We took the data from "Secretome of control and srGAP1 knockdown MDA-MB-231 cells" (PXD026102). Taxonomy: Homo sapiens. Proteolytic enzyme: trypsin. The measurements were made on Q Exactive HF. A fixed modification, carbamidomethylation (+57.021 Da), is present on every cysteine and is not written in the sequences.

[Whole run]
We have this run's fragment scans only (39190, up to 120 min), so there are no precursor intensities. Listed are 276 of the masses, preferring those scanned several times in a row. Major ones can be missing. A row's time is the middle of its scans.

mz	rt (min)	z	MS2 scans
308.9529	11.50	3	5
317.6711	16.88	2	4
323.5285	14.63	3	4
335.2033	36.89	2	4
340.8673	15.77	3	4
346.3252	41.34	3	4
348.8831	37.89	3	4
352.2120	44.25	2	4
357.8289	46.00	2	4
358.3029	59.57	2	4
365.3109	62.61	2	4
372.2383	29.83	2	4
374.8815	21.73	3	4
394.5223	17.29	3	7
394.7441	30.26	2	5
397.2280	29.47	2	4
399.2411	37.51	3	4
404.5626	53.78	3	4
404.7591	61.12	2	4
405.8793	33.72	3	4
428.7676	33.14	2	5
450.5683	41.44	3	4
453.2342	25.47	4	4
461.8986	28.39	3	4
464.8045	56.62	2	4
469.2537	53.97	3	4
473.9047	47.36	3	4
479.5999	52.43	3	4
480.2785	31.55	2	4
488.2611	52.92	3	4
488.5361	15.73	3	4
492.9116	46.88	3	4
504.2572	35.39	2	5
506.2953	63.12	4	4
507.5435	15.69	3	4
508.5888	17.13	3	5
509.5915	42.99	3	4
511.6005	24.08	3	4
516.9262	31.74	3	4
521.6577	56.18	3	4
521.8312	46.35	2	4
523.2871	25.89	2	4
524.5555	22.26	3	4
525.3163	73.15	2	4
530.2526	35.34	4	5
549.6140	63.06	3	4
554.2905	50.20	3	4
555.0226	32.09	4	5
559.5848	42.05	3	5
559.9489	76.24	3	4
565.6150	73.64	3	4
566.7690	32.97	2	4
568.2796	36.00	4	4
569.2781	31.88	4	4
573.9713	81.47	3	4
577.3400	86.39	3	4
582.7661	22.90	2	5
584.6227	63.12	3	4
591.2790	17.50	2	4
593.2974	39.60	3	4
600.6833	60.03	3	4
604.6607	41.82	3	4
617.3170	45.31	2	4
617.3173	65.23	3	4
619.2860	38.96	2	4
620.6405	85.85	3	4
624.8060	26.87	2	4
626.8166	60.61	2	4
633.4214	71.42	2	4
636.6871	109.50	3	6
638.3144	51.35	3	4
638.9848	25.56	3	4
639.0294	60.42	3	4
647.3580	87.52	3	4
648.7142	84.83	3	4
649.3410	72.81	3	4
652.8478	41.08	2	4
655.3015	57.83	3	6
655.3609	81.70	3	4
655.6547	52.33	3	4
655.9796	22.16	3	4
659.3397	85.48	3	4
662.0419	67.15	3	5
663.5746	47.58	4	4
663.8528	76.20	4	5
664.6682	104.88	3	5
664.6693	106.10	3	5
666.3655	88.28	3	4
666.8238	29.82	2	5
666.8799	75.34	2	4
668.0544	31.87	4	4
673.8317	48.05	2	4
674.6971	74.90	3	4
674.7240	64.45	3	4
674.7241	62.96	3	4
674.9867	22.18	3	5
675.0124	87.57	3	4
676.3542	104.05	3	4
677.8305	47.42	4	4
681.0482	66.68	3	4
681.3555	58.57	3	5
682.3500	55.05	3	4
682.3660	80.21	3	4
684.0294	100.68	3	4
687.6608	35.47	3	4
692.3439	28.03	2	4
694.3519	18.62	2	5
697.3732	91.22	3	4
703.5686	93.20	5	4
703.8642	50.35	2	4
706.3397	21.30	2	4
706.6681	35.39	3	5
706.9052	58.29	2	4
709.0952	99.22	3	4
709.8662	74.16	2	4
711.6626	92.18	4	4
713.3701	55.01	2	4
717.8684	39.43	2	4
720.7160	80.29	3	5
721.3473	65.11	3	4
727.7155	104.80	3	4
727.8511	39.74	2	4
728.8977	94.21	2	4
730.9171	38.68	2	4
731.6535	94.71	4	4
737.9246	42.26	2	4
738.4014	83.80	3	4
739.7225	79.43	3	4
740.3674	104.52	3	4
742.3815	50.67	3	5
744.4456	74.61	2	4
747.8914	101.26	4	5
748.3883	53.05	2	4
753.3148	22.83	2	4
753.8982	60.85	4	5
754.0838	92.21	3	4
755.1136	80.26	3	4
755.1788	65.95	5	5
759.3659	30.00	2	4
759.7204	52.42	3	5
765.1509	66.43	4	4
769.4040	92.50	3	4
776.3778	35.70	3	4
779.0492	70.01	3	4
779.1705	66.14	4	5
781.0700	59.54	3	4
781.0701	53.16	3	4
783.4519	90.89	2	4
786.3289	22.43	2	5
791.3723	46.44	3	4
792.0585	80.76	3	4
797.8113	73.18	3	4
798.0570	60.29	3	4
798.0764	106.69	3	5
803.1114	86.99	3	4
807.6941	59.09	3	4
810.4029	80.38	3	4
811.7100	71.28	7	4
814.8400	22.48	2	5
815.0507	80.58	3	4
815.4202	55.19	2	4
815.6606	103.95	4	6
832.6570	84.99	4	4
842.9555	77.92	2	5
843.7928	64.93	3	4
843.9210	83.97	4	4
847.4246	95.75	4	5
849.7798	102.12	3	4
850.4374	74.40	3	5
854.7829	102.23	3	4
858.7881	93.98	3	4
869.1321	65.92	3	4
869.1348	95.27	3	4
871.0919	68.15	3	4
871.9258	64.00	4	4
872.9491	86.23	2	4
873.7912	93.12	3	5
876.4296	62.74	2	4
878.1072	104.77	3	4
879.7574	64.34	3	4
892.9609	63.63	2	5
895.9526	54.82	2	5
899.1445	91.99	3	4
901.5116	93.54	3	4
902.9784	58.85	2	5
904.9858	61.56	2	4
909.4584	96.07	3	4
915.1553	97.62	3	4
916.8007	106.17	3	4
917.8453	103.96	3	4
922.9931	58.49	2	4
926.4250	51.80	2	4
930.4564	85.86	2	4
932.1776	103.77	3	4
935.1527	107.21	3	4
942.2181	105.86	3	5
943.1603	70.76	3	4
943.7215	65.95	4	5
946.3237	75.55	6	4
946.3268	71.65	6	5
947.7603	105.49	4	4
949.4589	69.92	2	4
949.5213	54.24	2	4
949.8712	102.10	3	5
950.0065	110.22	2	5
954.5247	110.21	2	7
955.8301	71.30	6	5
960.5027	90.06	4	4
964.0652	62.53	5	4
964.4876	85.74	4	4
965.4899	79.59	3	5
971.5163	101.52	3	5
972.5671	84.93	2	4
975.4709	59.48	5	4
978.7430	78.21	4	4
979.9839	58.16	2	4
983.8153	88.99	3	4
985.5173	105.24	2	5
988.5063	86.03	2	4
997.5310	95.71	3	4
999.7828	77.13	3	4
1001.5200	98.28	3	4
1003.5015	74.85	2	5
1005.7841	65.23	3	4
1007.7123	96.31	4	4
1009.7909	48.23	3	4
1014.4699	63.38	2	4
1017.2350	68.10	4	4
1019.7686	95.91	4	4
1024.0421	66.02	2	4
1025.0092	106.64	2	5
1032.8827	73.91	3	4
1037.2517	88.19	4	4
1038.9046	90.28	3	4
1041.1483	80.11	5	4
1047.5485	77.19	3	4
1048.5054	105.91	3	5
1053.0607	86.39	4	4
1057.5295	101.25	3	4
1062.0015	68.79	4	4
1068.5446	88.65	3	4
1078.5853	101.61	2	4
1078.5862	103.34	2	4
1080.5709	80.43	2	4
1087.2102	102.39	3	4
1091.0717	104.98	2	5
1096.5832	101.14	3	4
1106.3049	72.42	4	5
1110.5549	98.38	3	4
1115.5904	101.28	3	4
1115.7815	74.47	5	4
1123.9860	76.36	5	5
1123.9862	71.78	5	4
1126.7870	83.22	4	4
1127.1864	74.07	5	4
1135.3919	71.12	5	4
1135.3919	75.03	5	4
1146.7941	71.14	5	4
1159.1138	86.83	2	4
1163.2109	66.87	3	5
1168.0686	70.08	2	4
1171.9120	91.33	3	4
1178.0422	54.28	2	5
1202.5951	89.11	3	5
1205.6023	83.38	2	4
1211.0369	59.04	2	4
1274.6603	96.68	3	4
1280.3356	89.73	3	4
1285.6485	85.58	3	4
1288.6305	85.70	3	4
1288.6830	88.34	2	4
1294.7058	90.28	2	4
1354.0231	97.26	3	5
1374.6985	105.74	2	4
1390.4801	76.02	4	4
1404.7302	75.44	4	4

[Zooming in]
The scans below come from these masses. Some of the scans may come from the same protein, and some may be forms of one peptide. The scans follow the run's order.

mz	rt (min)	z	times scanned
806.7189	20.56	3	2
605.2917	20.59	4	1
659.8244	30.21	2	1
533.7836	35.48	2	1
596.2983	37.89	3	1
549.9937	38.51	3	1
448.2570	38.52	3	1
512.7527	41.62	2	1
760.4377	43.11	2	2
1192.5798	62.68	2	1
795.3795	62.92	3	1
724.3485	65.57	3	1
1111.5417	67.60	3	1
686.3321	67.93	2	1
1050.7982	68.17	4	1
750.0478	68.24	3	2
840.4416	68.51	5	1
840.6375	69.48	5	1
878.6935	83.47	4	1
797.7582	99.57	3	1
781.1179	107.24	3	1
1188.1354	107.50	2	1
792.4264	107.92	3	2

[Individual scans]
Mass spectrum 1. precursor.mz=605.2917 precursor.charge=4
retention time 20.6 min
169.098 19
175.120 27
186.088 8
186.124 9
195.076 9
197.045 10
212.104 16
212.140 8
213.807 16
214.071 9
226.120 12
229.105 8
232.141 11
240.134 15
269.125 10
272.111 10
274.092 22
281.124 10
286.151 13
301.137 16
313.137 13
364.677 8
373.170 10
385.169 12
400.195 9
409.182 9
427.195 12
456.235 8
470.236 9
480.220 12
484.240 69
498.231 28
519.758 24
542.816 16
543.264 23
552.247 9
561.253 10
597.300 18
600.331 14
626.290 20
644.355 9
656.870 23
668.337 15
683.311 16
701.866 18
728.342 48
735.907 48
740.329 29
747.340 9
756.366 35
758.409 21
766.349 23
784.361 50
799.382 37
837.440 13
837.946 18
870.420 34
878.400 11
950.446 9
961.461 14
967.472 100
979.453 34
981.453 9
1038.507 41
Matched peaks:
- y(1) +R, 175.120
- y(5), 543.264
- y(7) +GQ, 728.342
- y(7)²⁺, 364.677
- y(8) +A, 799.382
- y(8)²⁺, 400.195
- y(9) +A, 870.420
- y(10) +P, 967.472
- y(10)²⁺, 484.240
- y(11) +A, 1038.507
- y(11)²⁺, 519.758
- b(2) +ER, 286.151
- b(5) +QPD, 626.290
- b(6) +G, 683.311
- b(7) +T, 784.361
- b(10)²⁺ +PGG, 498.231
- y(9)-NH3²⁺, 427.195
- y(10)-NH3, 950.446
- b(2)-NH3, 269.125
- b(7)-H2O, 766.349
- b(12)-H2O²⁺, 561.253
- a(7), 756.366
- int AP, 169.098
- int GQ, 186.088
- int PGG, 212.104
- int QP, 226.120
- int APA, 240.134
Call: ERQPDGTPGGSGAAVAPAAGQGSHSR (confidence 0.90)

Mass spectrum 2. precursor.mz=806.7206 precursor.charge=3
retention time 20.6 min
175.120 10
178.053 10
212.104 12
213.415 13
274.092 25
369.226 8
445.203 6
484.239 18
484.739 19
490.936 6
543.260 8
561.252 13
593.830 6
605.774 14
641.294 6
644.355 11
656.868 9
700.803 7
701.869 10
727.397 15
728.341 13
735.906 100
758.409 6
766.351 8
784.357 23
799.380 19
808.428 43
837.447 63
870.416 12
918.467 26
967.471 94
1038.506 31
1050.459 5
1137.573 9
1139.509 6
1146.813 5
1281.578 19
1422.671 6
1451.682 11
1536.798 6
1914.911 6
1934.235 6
Same neutral mass as scan 1, at another charge and at about the same time. Recurring here: that scan's y(1), y(5), y(7), y(8), y(9), y(10), y(10)²⁺ and y(11).
Matched peaks:
- y(1) +R, 175.120
- y(5), 543.260
- y(7) +GQ, 728.341
- y(8) +A, 799.380
- y(9) +A, 870.416
- y(10) +P, 967.471
- y(10)²⁺, 484.239
- y(11) +A, 1038.506
- y(12) +V, 1137.573
- b(7), 784.357
- b(12), 1139.509
- b(13)²⁺ +A, 605.774
- b(14) +A, 1281.578
- b(14)²⁺, 641.294
- b(16) +VA, 1451.682
- b(7)-H2O, 766.351
- b(12)-H2O²⁺, 561.252
- b(22)-H2O, 1914.911
- int PGG, 212.104
- y(10)²⁺ M+1, 484.739
Call: ERQPDGTPGGSGAAVAPAAGQGSHSR (confidence 0.90)

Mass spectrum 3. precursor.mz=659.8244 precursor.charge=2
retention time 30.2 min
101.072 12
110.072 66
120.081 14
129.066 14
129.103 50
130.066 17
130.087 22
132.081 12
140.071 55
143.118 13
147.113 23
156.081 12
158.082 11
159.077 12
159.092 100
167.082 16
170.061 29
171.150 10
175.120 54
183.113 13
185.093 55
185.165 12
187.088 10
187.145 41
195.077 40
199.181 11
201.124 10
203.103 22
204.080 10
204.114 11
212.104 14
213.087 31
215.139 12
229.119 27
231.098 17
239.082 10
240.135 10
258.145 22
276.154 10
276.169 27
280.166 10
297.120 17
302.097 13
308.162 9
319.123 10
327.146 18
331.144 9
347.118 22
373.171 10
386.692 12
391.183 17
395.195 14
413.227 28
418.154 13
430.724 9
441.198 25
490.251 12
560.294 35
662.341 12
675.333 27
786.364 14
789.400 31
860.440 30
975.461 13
Matched peaks:
- y(1) +R, 175.120
- y(2) +T, 276.169
- y(3) +H, 413.227
- y(4) +F, 560.294
- y(6) +QT, 789.400
- y(7) +A, 860.440
- y(7)²⁺, 430.724
- y(8) +D, 975.461
- b(2) +ET, 231.098
- y(6)-NH3²⁺, 386.692
- b(2)-H2O, 213.087
- b(4)-H2O, 441.198
- a(2), 203.103
- Imm-Q, 101.072
- Imm-H, 110.072
- Imm-F, 120.081
Call: ETLDAQTFHTR (confidence 0.99)
Probably co-isolated: WCAVQGQVDEK [z=2] - y(1) 147.113, y(2) 276.154, b(2) 347.118, y(3) 391.183, b(3) 418.154, y(4) 490.251, y(6) 675.333

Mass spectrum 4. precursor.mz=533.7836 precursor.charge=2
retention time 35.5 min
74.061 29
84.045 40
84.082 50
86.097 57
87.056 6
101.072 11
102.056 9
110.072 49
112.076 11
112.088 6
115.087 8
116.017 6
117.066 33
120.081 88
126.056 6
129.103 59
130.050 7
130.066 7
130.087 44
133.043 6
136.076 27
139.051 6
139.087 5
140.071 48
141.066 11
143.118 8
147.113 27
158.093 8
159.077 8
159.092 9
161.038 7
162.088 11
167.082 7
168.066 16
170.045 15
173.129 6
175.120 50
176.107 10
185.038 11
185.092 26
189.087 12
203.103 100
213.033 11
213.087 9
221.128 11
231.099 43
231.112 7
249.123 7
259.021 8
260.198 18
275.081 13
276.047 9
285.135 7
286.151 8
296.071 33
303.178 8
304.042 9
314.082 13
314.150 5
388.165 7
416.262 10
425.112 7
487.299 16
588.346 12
Matched peaks:
- y(1) +R, 175.120
- y(2) +Q, 303.178
- y(3) +L, 416.262
- y(4) +A, 487.299
- y(5) +T, 588.346
- b(2) +TE, 231.099
- y(1)-NH3, 158.093
- y(2)-NH3, 286.151
- b(2)-H2O, 213.087
- a(1), 74.061
- a(2), 203.103
- Imm-E-H2O, 84.045
- Imm-L/I, 86.097
- Imm-Q, 101.072
- Imm-E, 102.056
- Imm-R-NH3, 112.088
- Imm-F, 120.081
Call: TEFTTALQR (confidence 0.99)

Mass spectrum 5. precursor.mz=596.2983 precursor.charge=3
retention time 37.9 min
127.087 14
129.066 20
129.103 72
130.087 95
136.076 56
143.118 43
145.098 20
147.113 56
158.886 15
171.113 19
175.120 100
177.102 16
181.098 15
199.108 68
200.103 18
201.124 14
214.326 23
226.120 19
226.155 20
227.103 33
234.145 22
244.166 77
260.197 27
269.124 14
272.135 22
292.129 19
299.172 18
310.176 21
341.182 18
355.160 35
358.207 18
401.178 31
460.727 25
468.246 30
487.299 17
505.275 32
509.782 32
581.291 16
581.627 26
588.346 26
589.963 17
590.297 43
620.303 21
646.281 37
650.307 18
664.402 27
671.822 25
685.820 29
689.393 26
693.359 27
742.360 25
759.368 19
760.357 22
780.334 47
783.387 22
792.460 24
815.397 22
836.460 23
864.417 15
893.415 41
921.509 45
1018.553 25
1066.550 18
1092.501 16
Matched peaks:
- y(1) +R, 175.120
- y(4) +ALQ, 487.299
- y(5) +T, 588.346
- y(6) +T, 689.393
- y(7) +F, 836.460
- y(9) +TE, 1066.550
- y(11)²⁺ +YR, 693.359
- y(13)²⁺ +DE, 815.397
- b(2) +RD, 272.135
- b(3) +E, 401.178
- b(10)²⁺, 650.307
- b(11)²⁺ +A, 685.820
- b(12)²⁺ +L, 742.360
- precursor-H2O³⁺, 589.963
- precursor-NH3³⁺, 590.297
- Imm-Y, 136.076
Call: RDEYRTEFTTALQR picked at isotope +1 (confidence 0.90)

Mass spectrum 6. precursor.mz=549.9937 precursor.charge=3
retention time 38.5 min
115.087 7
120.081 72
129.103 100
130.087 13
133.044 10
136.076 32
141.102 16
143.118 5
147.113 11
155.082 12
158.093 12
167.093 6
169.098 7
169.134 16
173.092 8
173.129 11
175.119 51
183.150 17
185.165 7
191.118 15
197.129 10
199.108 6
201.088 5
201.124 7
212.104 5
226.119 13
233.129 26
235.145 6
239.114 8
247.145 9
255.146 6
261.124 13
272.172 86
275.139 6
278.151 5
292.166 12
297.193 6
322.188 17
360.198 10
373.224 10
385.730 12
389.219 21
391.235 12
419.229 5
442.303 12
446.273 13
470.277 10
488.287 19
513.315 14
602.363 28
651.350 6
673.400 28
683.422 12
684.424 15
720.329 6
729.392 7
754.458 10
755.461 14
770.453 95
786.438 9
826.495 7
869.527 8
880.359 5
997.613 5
Matched peaks:
- y(1) +R, 175.119
- y(4) +SLA, 446.273
- y(6) +GV, 602.363
- y(7) +A, 673.400
- y(8) +P, 770.453
- y(8)²⁺, 385.730
- y(9) +V, 869.527
- y(10) +K, 997.613
- b(2) +KY, 292.166
- b(3) +V, 391.235
- b(4) +P, 488.287
- b(5) +Y, 651.350
- y(1)-NH3, 158.093
- b(2)-NH3, 275.139
- b(3)-H2O, 373.224
- b(4)-H2O, 470.277
- int PAG, 226.119
- int PYK, 389.219
- Imm-Y, 136.076
Call: KYVPYKVPAGVSLAR (confidence 0.99)

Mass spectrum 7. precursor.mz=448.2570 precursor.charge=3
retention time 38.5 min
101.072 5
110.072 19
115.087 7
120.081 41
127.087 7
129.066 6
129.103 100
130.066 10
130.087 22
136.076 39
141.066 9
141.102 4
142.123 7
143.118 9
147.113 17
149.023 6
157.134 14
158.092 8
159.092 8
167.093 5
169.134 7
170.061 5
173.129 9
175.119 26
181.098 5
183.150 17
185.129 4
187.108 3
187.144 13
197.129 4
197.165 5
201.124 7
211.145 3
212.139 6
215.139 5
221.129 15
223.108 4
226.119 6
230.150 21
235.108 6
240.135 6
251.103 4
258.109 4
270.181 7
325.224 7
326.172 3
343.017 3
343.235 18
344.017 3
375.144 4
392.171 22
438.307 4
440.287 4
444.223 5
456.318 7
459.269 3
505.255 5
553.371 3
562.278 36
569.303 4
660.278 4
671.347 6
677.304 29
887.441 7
Matched peaks:
- y(1) +R, 175.119
- y(3) +GC, 392.171
- y(4) +L, 505.255
- y(5) +G, 562.278
- y(6) +N[Deamidated], 677.304
- y(8) +PL, 887.441
- y(8)²⁺, 444.223
- b(2) +IT, 215.139
- b(3) +K, 343.235
- b(4) +I, 456.318
- b(5) +P, 553.371
- y(1)-NH3, 158.092
- y(3)-NH3, 375.144
- y(6)-NH3, 660.278
- b(2)-H2O, 197.129
- b(3)-H2O, 325.224
- b(4)-H2O, 438.307
- a(2), 187.144
- int PLN[Deamidated], 326.172
- int TKIP, 440.287
Call: ITKIPLN[Deamidated]GLGCR (confidence 0.99)

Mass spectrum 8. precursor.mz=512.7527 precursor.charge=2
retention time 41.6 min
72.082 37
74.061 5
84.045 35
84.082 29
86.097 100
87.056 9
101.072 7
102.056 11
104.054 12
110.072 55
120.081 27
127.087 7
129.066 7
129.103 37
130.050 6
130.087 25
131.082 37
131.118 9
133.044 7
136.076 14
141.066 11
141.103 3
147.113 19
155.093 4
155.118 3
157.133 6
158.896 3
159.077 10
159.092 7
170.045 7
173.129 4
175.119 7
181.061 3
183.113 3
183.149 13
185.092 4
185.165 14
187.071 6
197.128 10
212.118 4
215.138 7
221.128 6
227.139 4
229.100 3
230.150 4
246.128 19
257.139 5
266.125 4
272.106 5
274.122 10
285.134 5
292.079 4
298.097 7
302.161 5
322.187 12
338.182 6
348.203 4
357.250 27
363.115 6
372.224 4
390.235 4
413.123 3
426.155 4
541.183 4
Matched peaks: -
Call: no confident match

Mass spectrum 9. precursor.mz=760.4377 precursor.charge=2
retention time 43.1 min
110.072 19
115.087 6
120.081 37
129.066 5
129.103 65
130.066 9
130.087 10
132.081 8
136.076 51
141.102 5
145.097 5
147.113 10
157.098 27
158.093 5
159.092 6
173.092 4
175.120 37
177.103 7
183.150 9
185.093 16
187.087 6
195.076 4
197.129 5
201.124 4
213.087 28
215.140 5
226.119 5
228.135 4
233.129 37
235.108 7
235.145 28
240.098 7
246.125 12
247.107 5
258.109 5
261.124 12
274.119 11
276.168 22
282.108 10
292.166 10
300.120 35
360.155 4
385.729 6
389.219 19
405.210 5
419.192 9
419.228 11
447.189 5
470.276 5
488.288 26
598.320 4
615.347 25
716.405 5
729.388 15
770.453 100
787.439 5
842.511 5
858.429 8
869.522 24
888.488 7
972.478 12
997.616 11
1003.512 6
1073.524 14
Relative to scan 6, this peptide measures about 128.10 Da lighter. The peaks in common include scan 6's y(1), y(8), y(8)²⁺, y(9) and y(10).
Matched peaks:
- y(1) +R, 175.120
- y(8), 770.453
- y(8)²⁺, 385.729
- y(9) +V, 869.522
- y(10) +K, 997.616
- y(1)-NH3, 158.093
- a(2), 235.145
- int PAG, 226.119
- int AGV, 228.135
- int PYK, 389.219
- int VPYK, 488.288
- Imm-Y, 136.076
Call: YVPYKVPAGVSLAR (confidence 0.90)
Probably co-isolated: SPDFTNENPLETR [z=2] - b(2) 185.093, y(2) 276.168, b(3) 300.120, y(3) 405.210, b(4) 447.189, y(5) 615.347, y(6) 729.388, y(7) 858.429, y(8) 972.478, y(9) 1073.524

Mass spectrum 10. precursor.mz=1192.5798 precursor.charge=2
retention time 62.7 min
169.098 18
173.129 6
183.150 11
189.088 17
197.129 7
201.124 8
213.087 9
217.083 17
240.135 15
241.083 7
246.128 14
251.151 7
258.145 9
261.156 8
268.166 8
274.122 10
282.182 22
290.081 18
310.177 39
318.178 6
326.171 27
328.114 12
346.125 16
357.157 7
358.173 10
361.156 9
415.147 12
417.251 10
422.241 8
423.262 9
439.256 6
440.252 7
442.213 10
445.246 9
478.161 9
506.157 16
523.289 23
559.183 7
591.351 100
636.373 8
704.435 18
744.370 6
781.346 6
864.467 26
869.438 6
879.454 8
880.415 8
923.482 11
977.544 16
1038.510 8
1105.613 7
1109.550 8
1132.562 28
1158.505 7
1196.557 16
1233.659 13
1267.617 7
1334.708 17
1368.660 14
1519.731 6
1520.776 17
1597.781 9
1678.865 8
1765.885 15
Matched peaks:
- y(2) +YK, 310.177
- y(3) +I, 423.262
- y(5) +PA, 591.351
- y(6) +L, 704.435
- y(7) +C, 864.467
- y(8) +I, 977.544
- y(9) +Q, 1105.613
- y(10) +Q, 1233.659
- y(11) +T, 1334.708
- y(12) +W, 1520.776
- y(14) +GT, 1678.865
- y(15) +S, 1765.885
- b(2) +SE, 217.083
- b(3) +E, 346.125
- b(4) +C, 506.157
- b(3)-H2O, 328.114
- a(2), 189.088
- a(4), 478.161
- int PA, 169.098
- int LS-CO, 173.129
- int LS, 201.124
- int LSG-H2O, 240.135
- int CL-CO, 246.128
- int LSG, 258.145
- int CL, 274.122
- int LPA, 282.182
- int EC, 290.081
- int TQQ, 358.173
- int CLS, 361.156
- int CLPA, 442.213
- int PAIY, 445.246
Call: SEECLSGTWTQQICLPAIYK (confidence 0.90)

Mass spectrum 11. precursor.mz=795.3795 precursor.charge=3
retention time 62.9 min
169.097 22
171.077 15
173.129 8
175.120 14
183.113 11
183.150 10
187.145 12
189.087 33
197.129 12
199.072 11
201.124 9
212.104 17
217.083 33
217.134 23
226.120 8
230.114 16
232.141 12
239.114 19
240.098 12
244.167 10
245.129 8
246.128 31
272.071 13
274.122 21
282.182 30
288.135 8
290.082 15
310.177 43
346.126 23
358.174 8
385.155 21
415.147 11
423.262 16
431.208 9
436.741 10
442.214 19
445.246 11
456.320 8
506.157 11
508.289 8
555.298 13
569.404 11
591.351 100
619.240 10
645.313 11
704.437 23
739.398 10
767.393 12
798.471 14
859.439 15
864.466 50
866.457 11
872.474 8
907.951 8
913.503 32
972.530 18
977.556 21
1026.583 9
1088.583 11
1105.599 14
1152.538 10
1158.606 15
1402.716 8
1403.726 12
The same neutral mass as scan 10, in a different charge state and at about the same time. Shared peaks include that scan's b(3), b(4), y(2), y(3), y(5), y(6), y(7) and y(8).
Matched peaks:
- y(2) +YK, 310.177
- y(3) +I, 423.262
- y(5) +PA, 591.351
- y(6) +L, 704.437
- y(7) +C, 864.466
- y(8) +I, 977.556
- b(2) +SE, 217.083
- b(3) +E, 346.126
- b(4) +C, 506.157
- b(5) +L, 619.240
- y(9)-NH3, 1088.583
- b(2)-H2O, 199.072
- a(2), 189.087
- int LPA, 282.182
- int TQQ, 358.174
- int CLPA, 442.214
- int PAIY, 445.246
Call: SEECLSGTWTQQICLPAIYK (confidence 0.99)

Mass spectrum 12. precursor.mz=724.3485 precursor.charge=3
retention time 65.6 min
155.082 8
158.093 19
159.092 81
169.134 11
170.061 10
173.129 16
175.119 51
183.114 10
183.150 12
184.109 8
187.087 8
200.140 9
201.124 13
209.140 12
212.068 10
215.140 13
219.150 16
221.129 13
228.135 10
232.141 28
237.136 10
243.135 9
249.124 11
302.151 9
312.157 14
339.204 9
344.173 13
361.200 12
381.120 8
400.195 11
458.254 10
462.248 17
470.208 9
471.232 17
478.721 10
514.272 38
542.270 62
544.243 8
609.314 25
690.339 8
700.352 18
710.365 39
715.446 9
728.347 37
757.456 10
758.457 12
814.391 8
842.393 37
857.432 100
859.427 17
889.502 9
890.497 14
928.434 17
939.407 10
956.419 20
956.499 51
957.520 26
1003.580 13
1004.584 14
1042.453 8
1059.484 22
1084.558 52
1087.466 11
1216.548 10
Matched peaks:
- y(1) +R, 175.119
- y(2) +W, 361.200
- y(3) +T, 462.248
- y(4) +F, 609.314
- y(5) +T, 710.365
- y(6) +F, 857.432
- y(7) +V, 956.499
- y(8) +Q, 1084.558
- b(4), 400.195
- b(5) +A, 471.232
- b(6) +A, 542.270
- b(7) +W, 728.347
- b(8) +N, 842.393
- b(9)²⁺ +N, 478.721
- b(10) +M, 1087.466
- b(10)²⁺, 544.243
- y(1)-NH3, 158.093
- y(2)-NH3, 344.173
- b(9)-NH3, 939.407
- b(9)-NH3²⁺, 470.208
- a(6), 514.272
- a(7), 700.352
- a(10), 1059.484
- int QV-CO, 200.140
- int FT-CO, 221.129
- int QV, 228.135
- int FT, 249.124
- Imm-W, 159.092
Call: GRGEAAWNNMQVFTFTWR (confidence 0.99)

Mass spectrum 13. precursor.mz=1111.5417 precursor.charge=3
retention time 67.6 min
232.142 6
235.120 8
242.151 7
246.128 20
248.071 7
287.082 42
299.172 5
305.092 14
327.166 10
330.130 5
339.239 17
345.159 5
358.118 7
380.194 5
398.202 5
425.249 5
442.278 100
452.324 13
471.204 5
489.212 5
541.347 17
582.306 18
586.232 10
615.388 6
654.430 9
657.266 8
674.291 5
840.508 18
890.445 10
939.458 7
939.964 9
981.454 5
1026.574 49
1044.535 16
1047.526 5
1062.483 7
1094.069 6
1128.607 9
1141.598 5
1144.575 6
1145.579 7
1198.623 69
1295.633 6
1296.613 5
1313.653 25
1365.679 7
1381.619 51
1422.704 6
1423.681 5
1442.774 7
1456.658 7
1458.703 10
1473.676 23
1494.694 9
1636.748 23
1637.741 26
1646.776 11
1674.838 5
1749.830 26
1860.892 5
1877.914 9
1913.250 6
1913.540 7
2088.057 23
Matched peaks:
- y(2) +GR, 232.142
- y(4) +PI, 442.278
- y(5) +V, 541.347
- y(6) +L, 654.430
- y(7) +W, 840.508
- y(9) +GE, 1026.574
- y(10) +D, 1141.598
- y(11) +G, 1198.623
- y(12) +N[Deamidated], 1313.653
- y(13) +C, 1473.676
- y(14) +Y, 1636.748
- y(15) +L, 1749.830
- y(16) +K, 1877.914
- y(16)²⁺, 939.458
- y(18) +PI, 2088.057
- y(18)²⁺, 1044.535
- y(19)²⁺ +V, 1094.069
- y(24)²⁺, 1365.679
- y(25)²⁺ +N, 1422.704
- b(3) +GSC, 305.092
- b(5) +IA, 489.212
- b(7) +NA, 674.291
- b(27)²⁺, 1494.694
- y(4)-NH3, 425.249
- y(12)-H2O, 1295.633
- y(12)-NH3, 1296.613
- y(13)-NH3, 1456.658
- y(16)-NH3, 1860.892
- b(3)-H2O, 287.082
- b(5)-H2O, 471.204
- b(6)-NH3, 586.232
- b(7)-NH3, 657.266
- int SC, 248.071
- int IAN, 299.172
- int AEE, 330.130
- int PIK, 339.239
- int CIA, 345.159
- int PIKL, 452.324
- int PIKLY, 615.388
- y(16)²⁺ M+1, 939.964
- y(14) M+1, 1637.741
Call: GSCIANAEEVDVPIKLYCN[Deamidated]GDGEWLVPIGR (confidence 0.99)

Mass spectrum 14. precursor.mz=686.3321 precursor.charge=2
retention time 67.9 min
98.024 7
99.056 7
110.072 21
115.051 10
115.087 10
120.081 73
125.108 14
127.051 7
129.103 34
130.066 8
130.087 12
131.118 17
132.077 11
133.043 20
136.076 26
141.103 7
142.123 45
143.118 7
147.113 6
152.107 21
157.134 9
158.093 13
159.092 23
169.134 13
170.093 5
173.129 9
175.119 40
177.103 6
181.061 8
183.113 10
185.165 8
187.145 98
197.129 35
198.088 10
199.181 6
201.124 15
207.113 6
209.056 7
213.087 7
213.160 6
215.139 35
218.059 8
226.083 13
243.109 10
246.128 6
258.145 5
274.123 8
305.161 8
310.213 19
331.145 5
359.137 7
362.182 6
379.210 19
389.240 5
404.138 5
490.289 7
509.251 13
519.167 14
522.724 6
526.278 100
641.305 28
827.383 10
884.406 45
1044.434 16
Matched peaks:
- y(1) +R, 175.119
- y(3) +GF, 379.210
- y(4) +F, 526.278
- y(5) +D, 641.305
- y(6) +W, 827.383
- y(7) +G, 884.406
- y(8) +C, 1044.434
- y(8)²⁺, 522.724
- b(2) +LT, 215.139
- y(1)-NH3, 158.093
- y(2)-NH3, 305.161
- y(3)-NH3, 362.182
- y(4)-NH3, 509.251
- b(2)-H2O, 197.129
- b(3)-H2O, 310.213
- a(2), 187.145
- int CG, 218.059
- int IC-CO, 246.128
- int IC, 274.123
- int ICG, 331.145
- int GWD, 359.137
- int CGW, 404.138
- int CGWD, 519.167
- Imm-F, 120.081
- Imm-C(cam), 133.043
- Imm-W, 159.092
Call: LTICGWDFGFR (confidence 0.99)

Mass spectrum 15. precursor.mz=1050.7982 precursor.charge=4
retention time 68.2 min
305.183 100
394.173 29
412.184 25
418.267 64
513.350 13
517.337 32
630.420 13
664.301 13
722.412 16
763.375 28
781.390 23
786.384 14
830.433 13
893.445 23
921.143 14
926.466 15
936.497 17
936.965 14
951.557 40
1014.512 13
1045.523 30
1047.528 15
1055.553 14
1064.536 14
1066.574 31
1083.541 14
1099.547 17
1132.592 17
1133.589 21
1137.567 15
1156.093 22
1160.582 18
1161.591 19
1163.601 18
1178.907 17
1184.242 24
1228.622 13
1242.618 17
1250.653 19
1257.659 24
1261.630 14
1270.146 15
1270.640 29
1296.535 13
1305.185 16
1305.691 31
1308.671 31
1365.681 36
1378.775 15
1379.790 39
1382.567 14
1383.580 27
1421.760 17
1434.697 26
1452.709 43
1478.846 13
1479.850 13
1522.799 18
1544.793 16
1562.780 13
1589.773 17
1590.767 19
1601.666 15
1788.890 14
Matched peaks:
- y(3) +TGK, 305.183
- y(4) +I, 418.267
- y(5) +V, 517.337
- y(6) +L, 630.420
- y(9) +GYT, 951.557
- y(10) +N[Deamidated], 1066.574
- y(12) +NQ, 1308.671
- y(13) +L, 1421.760
- y(14) +T, 1522.799
- y(15)²⁺ +H, 830.433
- y(16) +E, 1788.890
- y(21)²⁺, 1163.601
- y(24)²⁺ +PVS, 1305.185
- b(7), 664.301
- b(8) +V, 763.375
- b(11) +NFL, 1137.567
- b(12) +L, 1250.653
- b(13) +D, 1365.681
- b(14) +S, 1452.709
- b(15) +H, 1589.773
- b(17)²⁺ +PV, 893.445
- b(18)²⁺ +S, 936.965
- b(21)²⁺ +PEV, 1099.547
- b(22)²⁺ +I, 1156.093
- b(24)²⁺ +VE, 1270.146
- b(26)³⁺ +HT, 926.466
- b(5)-H2O, 412.184
- b(14)-H2O, 1434.697
- b(15)-H2O²⁺, 786.384
- b(24)-NH3²⁺, 1261.630
- b(24)²⁺ M+1, 1270.640
- y(24)²⁺ M+1, 1305.691
- b(15) M+1, 1590.767
Call: SGPSTPHVNFLLDSHPVSPEVIVEHTLNQN[Deamidated]GYTLVITGK picked at isotope +2 (confidence 0.90)

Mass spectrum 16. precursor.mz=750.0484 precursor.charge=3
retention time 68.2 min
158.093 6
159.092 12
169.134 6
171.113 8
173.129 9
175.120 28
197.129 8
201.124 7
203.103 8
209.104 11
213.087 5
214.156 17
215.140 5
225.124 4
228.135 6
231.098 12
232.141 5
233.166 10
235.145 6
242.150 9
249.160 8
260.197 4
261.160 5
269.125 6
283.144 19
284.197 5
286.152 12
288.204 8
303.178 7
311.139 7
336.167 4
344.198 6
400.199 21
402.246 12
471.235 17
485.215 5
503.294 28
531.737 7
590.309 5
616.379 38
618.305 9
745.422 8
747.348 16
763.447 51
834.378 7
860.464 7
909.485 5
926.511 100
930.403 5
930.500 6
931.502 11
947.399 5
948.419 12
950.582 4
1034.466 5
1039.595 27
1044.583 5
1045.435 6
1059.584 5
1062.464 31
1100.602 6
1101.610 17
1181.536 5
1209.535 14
Matched peaks:
- y(1) +R, 175.120
- y(2) +Q, 303.178
- y(3) +V, 402.246
- y(4) +T, 503.294
- y(5) +L, 616.379
- y(6) +F, 763.447
- y(7) +Y, 926.511
- y(8) +I, 1039.595
- b(3) +YVH, 400.199
- b(4) +A, 471.235
- b(5) +F, 618.305
- b(6) +E, 747.348
- b(7) +S, 834.378
- b(8) +N, 948.419
- b(9) +N, 1062.464
- b(9)²⁺, 531.737
- b(10) +F, 1209.535
- y(1)-NH3, 158.093
- y(2)-NH3, 286.152
- y(7)-NH3, 909.485
- b(8)-H2O, 930.403
- b(9)-NH3, 1045.435
- a(2), 235.145
- a(5), 590.309
- a(9), 1034.466
- a(10), 1181.536
- int TV-CO, 173.129
- int LT-H2O, 197.129
- int TV, 201.124
- int HA, 209.104
- int LT, 215.140
- int VQ, 228.135
- int FI-CO, 233.166
- int FI, 261.160
- int YF-CO, 283.144
- int YF, 311.139
- int HAFE, 485.215
Call: YVHAFESNNFIYFLTVQR (confidence 0.99)

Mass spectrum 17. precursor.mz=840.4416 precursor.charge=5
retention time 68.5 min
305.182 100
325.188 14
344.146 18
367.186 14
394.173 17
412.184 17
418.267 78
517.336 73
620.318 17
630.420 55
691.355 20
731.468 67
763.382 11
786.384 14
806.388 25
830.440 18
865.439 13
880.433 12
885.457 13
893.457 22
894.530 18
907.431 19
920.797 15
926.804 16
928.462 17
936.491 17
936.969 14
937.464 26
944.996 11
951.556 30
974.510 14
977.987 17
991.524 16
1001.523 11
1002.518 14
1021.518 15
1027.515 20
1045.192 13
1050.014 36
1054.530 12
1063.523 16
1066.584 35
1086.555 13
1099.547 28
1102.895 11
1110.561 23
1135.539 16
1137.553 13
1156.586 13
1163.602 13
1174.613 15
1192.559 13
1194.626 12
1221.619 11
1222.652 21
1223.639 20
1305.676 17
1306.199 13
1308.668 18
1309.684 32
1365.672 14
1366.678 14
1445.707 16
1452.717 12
Matched peaks:
- y(3) +TGK, 305.182
- y(4) +I, 418.267
- y(5) +V, 517.336
- y(6) +L, 630.420
- y(7) +T, 731.468
- y(8) +Y, 894.530
- y(9) +G, 951.556
- y(10) +N[Deamidated], 1066.584
- y(11) +Q, 1194.626
- y(12) +N, 1308.668
- y(15)²⁺ +HTL, 830.440
- y(21)²⁺, 1163.602
- b(8), 763.382
- b(11) +NFL, 1137.553
- b(13) +LD, 1365.672
- b(14) +S, 1452.717
- b(17)²⁺ +HPV, 893.457
- b(18)²⁺ +S, 936.969
- b(20)²⁺ +PE, 1050.014
- b(21)²⁺ +V, 1099.547
- b(32)³⁺, 1156.586
- b(5)-H2O, 412.184
- b(15)-H2O²⁺, 786.384
- b(18)-NH3²⁺, 928.462
- b(18)²⁺ M+1, 937.464
- b(13) M+1, 1366.678
Call: SGPSTPHVNFLLDSHPVSPEVIVEHTLNQN[Deamidated]GYTLVITGK (confidence 0.98)

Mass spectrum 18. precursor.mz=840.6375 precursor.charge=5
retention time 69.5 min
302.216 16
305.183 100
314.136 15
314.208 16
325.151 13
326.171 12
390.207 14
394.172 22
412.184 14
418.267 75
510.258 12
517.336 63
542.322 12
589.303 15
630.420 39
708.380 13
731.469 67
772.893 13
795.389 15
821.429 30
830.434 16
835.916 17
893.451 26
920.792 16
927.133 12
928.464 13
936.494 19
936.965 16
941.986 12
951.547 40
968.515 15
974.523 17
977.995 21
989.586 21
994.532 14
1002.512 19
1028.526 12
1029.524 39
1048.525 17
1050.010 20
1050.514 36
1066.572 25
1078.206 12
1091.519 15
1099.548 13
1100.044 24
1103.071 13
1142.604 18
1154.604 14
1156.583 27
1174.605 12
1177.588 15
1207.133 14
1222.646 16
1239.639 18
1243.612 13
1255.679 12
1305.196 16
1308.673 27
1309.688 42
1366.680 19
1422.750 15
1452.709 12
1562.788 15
Matched peaks:
- y(3) +TGK, 305.183
- y(4) +I, 418.267
- y(5) +V, 517.336
- y(6) +L, 630.420
- y(7) +T, 731.469
- y(9) +GY, 951.547
- y(10) +N[Deamidated], 1066.572
- y(12) +NQ, 1308.673
- y(15)²⁺ +HTL, 830.434
- y(22)²⁺, 1207.133
- y(24)²⁺ +PV, 1305.196
- b(14), 1452.709
- b(15)²⁺ +H, 795.389
- b(17)²⁺ +PV, 893.451
- b(18)²⁺ +S, 936.965
- b(20)²⁺ +PE, 1050.010
- b(21)²⁺ +V, 1099.548
- b(32)³⁺, 1156.583
- y(11)-NH3²⁺, 589.303
- y(15)-H2O²⁺, 821.429
- y(21)-H2O²⁺, 1154.604
- b(5)-H2O, 412.184
- b(18)-NH3²⁺, 928.464
- int SPE, 314.136
- int TLV, 314.208
- int PEV, 326.171
- int PVSPE, 510.258
- int PHVNFL, 708.380
- b(20)²⁺ M+1, 1050.514
- b(21)²⁺ M+1, 1100.044
Call: SGPSTPHVNFLLDSHPVSPEVIVEHTLNQN[Deamidated]GYTLVITGK picked at isotope +1 (confidence 0.90)

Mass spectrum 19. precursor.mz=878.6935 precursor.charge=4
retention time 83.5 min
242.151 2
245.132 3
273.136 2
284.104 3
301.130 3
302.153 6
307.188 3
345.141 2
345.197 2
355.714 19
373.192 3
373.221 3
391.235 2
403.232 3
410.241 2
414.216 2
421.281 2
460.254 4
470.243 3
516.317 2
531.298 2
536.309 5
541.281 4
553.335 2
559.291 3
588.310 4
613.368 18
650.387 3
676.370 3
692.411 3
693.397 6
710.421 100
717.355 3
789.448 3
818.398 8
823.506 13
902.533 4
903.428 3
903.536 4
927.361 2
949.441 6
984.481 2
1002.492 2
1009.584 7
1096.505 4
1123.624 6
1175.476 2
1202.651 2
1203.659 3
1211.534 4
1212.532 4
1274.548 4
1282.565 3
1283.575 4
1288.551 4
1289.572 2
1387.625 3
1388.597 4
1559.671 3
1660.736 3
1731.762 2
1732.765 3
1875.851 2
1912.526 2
Matched peaks:
- y(3) +LDR, 403.232
- y(4) +L, 516.317
- y(5) +P, 613.368
- y(5)²⁺, 307.188
- y(6) +P, 710.421
- y(6)²⁺, 355.714
- y(7) +L, 823.506
- y(8) +W, 1009.584
- y(9) +N, 1123.624
- b(2) +ML, 245.132
- b(3) +G, 302.153
- b(4) +A, 373.192
- b(6) +SV, 559.291
- b(10), 903.428
- b(11) +V, 1002.492
- y(6)-H2O, 692.411
- y(6)-NH3, 693.397
- b(6)-H2O, 541.281
- b(11)-H2O, 984.481
- a(4), 345.197
- a(6), 531.298
- int LGA, 242.151
- int NW-CO, 273.136
- int NW, 301.130
- int ATGD, 345.141
- int NWL, 414.216
- int LPPL, 421.281
- int PPLLD, 536.309
Call: MLGASVATGDVITFLDSHCEANVNWLPPLLDR (confidence 0.90)
Probably co-isolated: KYVVGELIWNFADFMTEQSPTR [z=3] - y(3) 373.221, b(3) 391.235, y(4) 460.254, y(5) 588.310, b(6) 676.370, y(6) 717.355, b(7) 789.448, y(7) 818.398, b(8) 902.533, y(8) 949.441, y(9) 1096.505, b(10) 1202.651, y(10) 1211.534

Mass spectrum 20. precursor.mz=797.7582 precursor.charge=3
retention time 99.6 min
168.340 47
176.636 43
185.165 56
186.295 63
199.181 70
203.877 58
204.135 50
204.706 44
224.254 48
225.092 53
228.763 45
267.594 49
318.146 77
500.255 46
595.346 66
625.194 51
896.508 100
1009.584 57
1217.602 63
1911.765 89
Matched peaks:
- y(3)²⁺ +FIK, 204.135
- y(5) +ST, 595.346
- y(8) +TSI, 896.508
- y(9) +L, 1009.584
Call: VDLFM[Oxidation]GQFSEVLLTSISTFIK (confidence 0.60)

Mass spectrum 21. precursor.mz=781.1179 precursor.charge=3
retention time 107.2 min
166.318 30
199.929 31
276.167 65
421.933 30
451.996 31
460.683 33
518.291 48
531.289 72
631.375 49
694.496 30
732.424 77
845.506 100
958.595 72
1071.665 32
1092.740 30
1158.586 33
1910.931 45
Matched peaks:
- y(2) +TR, 276.167
- y(4) +LE, 518.291
- y(5) +L, 631.375
- y(6) +T, 732.424
- y(7) +L, 845.506
- y(8) +L, 958.595
- y(9) +I, 1071.665
Call: EKNESAIVSAIQILLTLLETR (confidence 0.90)

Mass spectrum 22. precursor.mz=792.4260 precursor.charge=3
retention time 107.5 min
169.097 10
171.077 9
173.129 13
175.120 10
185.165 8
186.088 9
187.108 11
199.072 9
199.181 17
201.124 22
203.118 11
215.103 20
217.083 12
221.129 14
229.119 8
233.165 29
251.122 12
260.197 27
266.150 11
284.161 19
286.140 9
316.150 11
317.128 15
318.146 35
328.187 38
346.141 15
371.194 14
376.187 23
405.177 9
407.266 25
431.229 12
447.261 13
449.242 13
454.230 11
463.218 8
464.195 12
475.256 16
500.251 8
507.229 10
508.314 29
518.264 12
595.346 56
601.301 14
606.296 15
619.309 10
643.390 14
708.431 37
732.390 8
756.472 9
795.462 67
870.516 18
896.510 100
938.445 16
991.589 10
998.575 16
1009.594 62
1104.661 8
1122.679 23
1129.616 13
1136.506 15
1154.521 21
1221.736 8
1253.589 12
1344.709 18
Matched peaks:
- y(2) +IK, 260.197
- y(3) +F, 407.266
- y(4) +T, 508.314
- y(5) +S, 595.346
- y(6) +I, 708.431
- y(7) +S, 795.462
- y(8) +T, 896.510
- y(9) +L, 1009.594
- y(10) +L, 1122.679
- y(11) +V, 1221.736
- b(2) +VD, 215.103
- b(3) +L, 328.187
- b(4) +F, 475.256
- b(5) +M, 606.296
- b(8) +GQF, 938.445
- b(10) +SE, 1154.521
- b(11) +V, 1253.589
- y(9)-H2O, 991.589
- y(10)-H2O, 1104.661
- b(10)-H2O, 1136.506
- a(2), 187.108
- a(4), 447.261
- int SI-CO, 173.129
- int GQ, 186.088
- int SE-H2O, 199.072
- int SI, 201.124
- int SE, 217.083
- int DL, 229.119
- int SEV, 316.150
- int MGQ, 317.128
- int DLF, 376.187
- int ISTF, 449.242
- int FSEV, 463.218
- int FMGQ, 464.195
- int DLFM, 507.229
Call: VDLFMGQFSEVLLTSISTFIK (confidence 0.99)

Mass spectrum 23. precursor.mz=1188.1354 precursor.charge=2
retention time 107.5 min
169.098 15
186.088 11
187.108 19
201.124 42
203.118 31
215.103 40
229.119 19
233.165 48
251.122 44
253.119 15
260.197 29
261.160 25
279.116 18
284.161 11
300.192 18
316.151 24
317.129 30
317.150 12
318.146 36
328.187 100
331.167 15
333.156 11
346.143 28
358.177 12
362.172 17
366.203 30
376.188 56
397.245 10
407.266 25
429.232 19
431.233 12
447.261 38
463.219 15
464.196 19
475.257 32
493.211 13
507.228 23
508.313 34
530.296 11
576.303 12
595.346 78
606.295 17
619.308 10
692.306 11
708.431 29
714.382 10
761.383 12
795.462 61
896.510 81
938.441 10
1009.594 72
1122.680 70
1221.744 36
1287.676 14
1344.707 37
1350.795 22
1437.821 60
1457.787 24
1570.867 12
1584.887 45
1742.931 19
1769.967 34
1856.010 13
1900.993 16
The same neutral mass as scan 22, in a different charge state and at about the same time. The peaks in common include that scan's y(4), y(5), y(6), y(7), y(8), y(9), y(10) and y(11).
Matched peaks:
- y(2) +IK, 260.197
- y(3) +F, 407.266
- y(4) +T, 508.313
- y(5) +S, 595.346
- y(6) +I, 708.431
- y(7) +S, 795.462
- y(8) +T, 896.510
- y(9) +L, 1009.594
- y(10) +L, 1122.680
- y(11) +V, 1221.744
- y(12) +E, 1350.795
- y(13) +S, 1437.821
- y(14) +F, 1584.887
- y(16) +GQ, 1769.967
- b(2) +VD, 215.103
- b(3) +L, 328.187
- b(4) +F, 475.257
- b(5) +M, 606.295
- b(8) +GQF, 938.441
- a(2), 187.108
- a(3), 300.192
- a(4), 447.261
- int GQ, 186.088
- int SI, 201.124
- int DL, 229.119
- int LF-CO, 233.165
- int FM-CO, 251.122
- int LF, 261.160
- int FM, 279.116
- int SEV, 316.151
- int MGQ, 317.129
- int GQF, 333.156
- int DLF, 376.188
- int SEVL, 429.232
- int FSEV, 463.219
- int FMGQ, 464.196
- int DLFM, 507.228
Call: VDLFMGQFSEVLLTSISTFIK (confidence 0.99)

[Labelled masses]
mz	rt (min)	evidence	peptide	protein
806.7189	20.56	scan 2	ERQPDGTPGGSGAAVAPAAGQGSHSR	GALNT10
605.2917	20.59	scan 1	ERQPDGTPGGSGAAVAPAAGQGSHSR	GALNT10
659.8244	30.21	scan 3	ETLDAQTFHTR	MET
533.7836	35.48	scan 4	TEFTTALQR	MET
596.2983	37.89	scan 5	RDEYRTEFTTALQR picked at isotope +1	MET
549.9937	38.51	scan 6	KYVPYKVPAGVSLAR	GALNT10
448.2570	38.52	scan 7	ITKIPLN[Deamidated]GLGCR	MET
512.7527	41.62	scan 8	unlabelled	-
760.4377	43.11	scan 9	YVPYKVPAGVSLAR	GALNT10
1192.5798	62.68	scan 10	SEECLSGTWTQQICLPAIYK	MET
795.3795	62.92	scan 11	SEECLSGTWTQQICLPAIYK	MET
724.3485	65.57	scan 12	GRGEAAWNNMQVFTFTWR	GALNT10
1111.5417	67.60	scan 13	GSCIANAEEVDVPIKLYCN[Deamidated]GDGEWLVPIGR	EPHB2
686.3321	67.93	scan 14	LTICGWDFGFR	MET
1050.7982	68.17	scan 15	SGPSTPHVNFLLDSHPVSPEVIVEHTLNQN[Deamidated]GYTLVITGK picked at isotope +2	MET
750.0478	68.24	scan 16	YVHAFESNNFIYFLTVQR	MET
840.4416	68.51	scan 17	SGPSTPHVNFLLDSHPVSPEVIVEHTLNQN[Deamidated]GYTLVITGK	MET
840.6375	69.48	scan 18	SGPSTPHVNFLLDSHPVSPEVIVEHTLNQN[Deamidated]GYTLVITGK picked at isotope +1	MET
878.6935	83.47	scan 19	MLGASVATGDVITFLDSHCEANVNWLPPLLDR	GALNT10
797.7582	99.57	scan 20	VDLFM[Oxidation]GQFSEVLLTSISTFIK (uncertain)	MET, if the peptide is right
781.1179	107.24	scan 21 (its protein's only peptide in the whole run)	EKNESAIVSAIQILLTLLETR	PPP6R3 (rests on one peptide)
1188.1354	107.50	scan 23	VDLFMGQFSEVLLTSISTFIK	MET
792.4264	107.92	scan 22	VDLFMGQFSEVLLTSISTFIK	MET

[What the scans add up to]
- Scans 1, 2, 6, 9, 12 and 19: 5 peptides of Polypeptide N-acetylgalactosaminyltransferase 10 (GALNT10, Q86SR1). These scans cover residues 33-58, 222-253, 374-388 and 491-508 of its 603 residues.
- Scans 3, 4, 5, 7, 10, 11, 14, 15, 16, 17, 18, 22 and 23: 9 peptides of Hepatocyte growth factor receptor (MET, P08581). These scans cover residues 249-277, 413-447, 470-508, 510-521, 548-567 and 581-591 of its 1390 residues. Scan 20 may belong here too.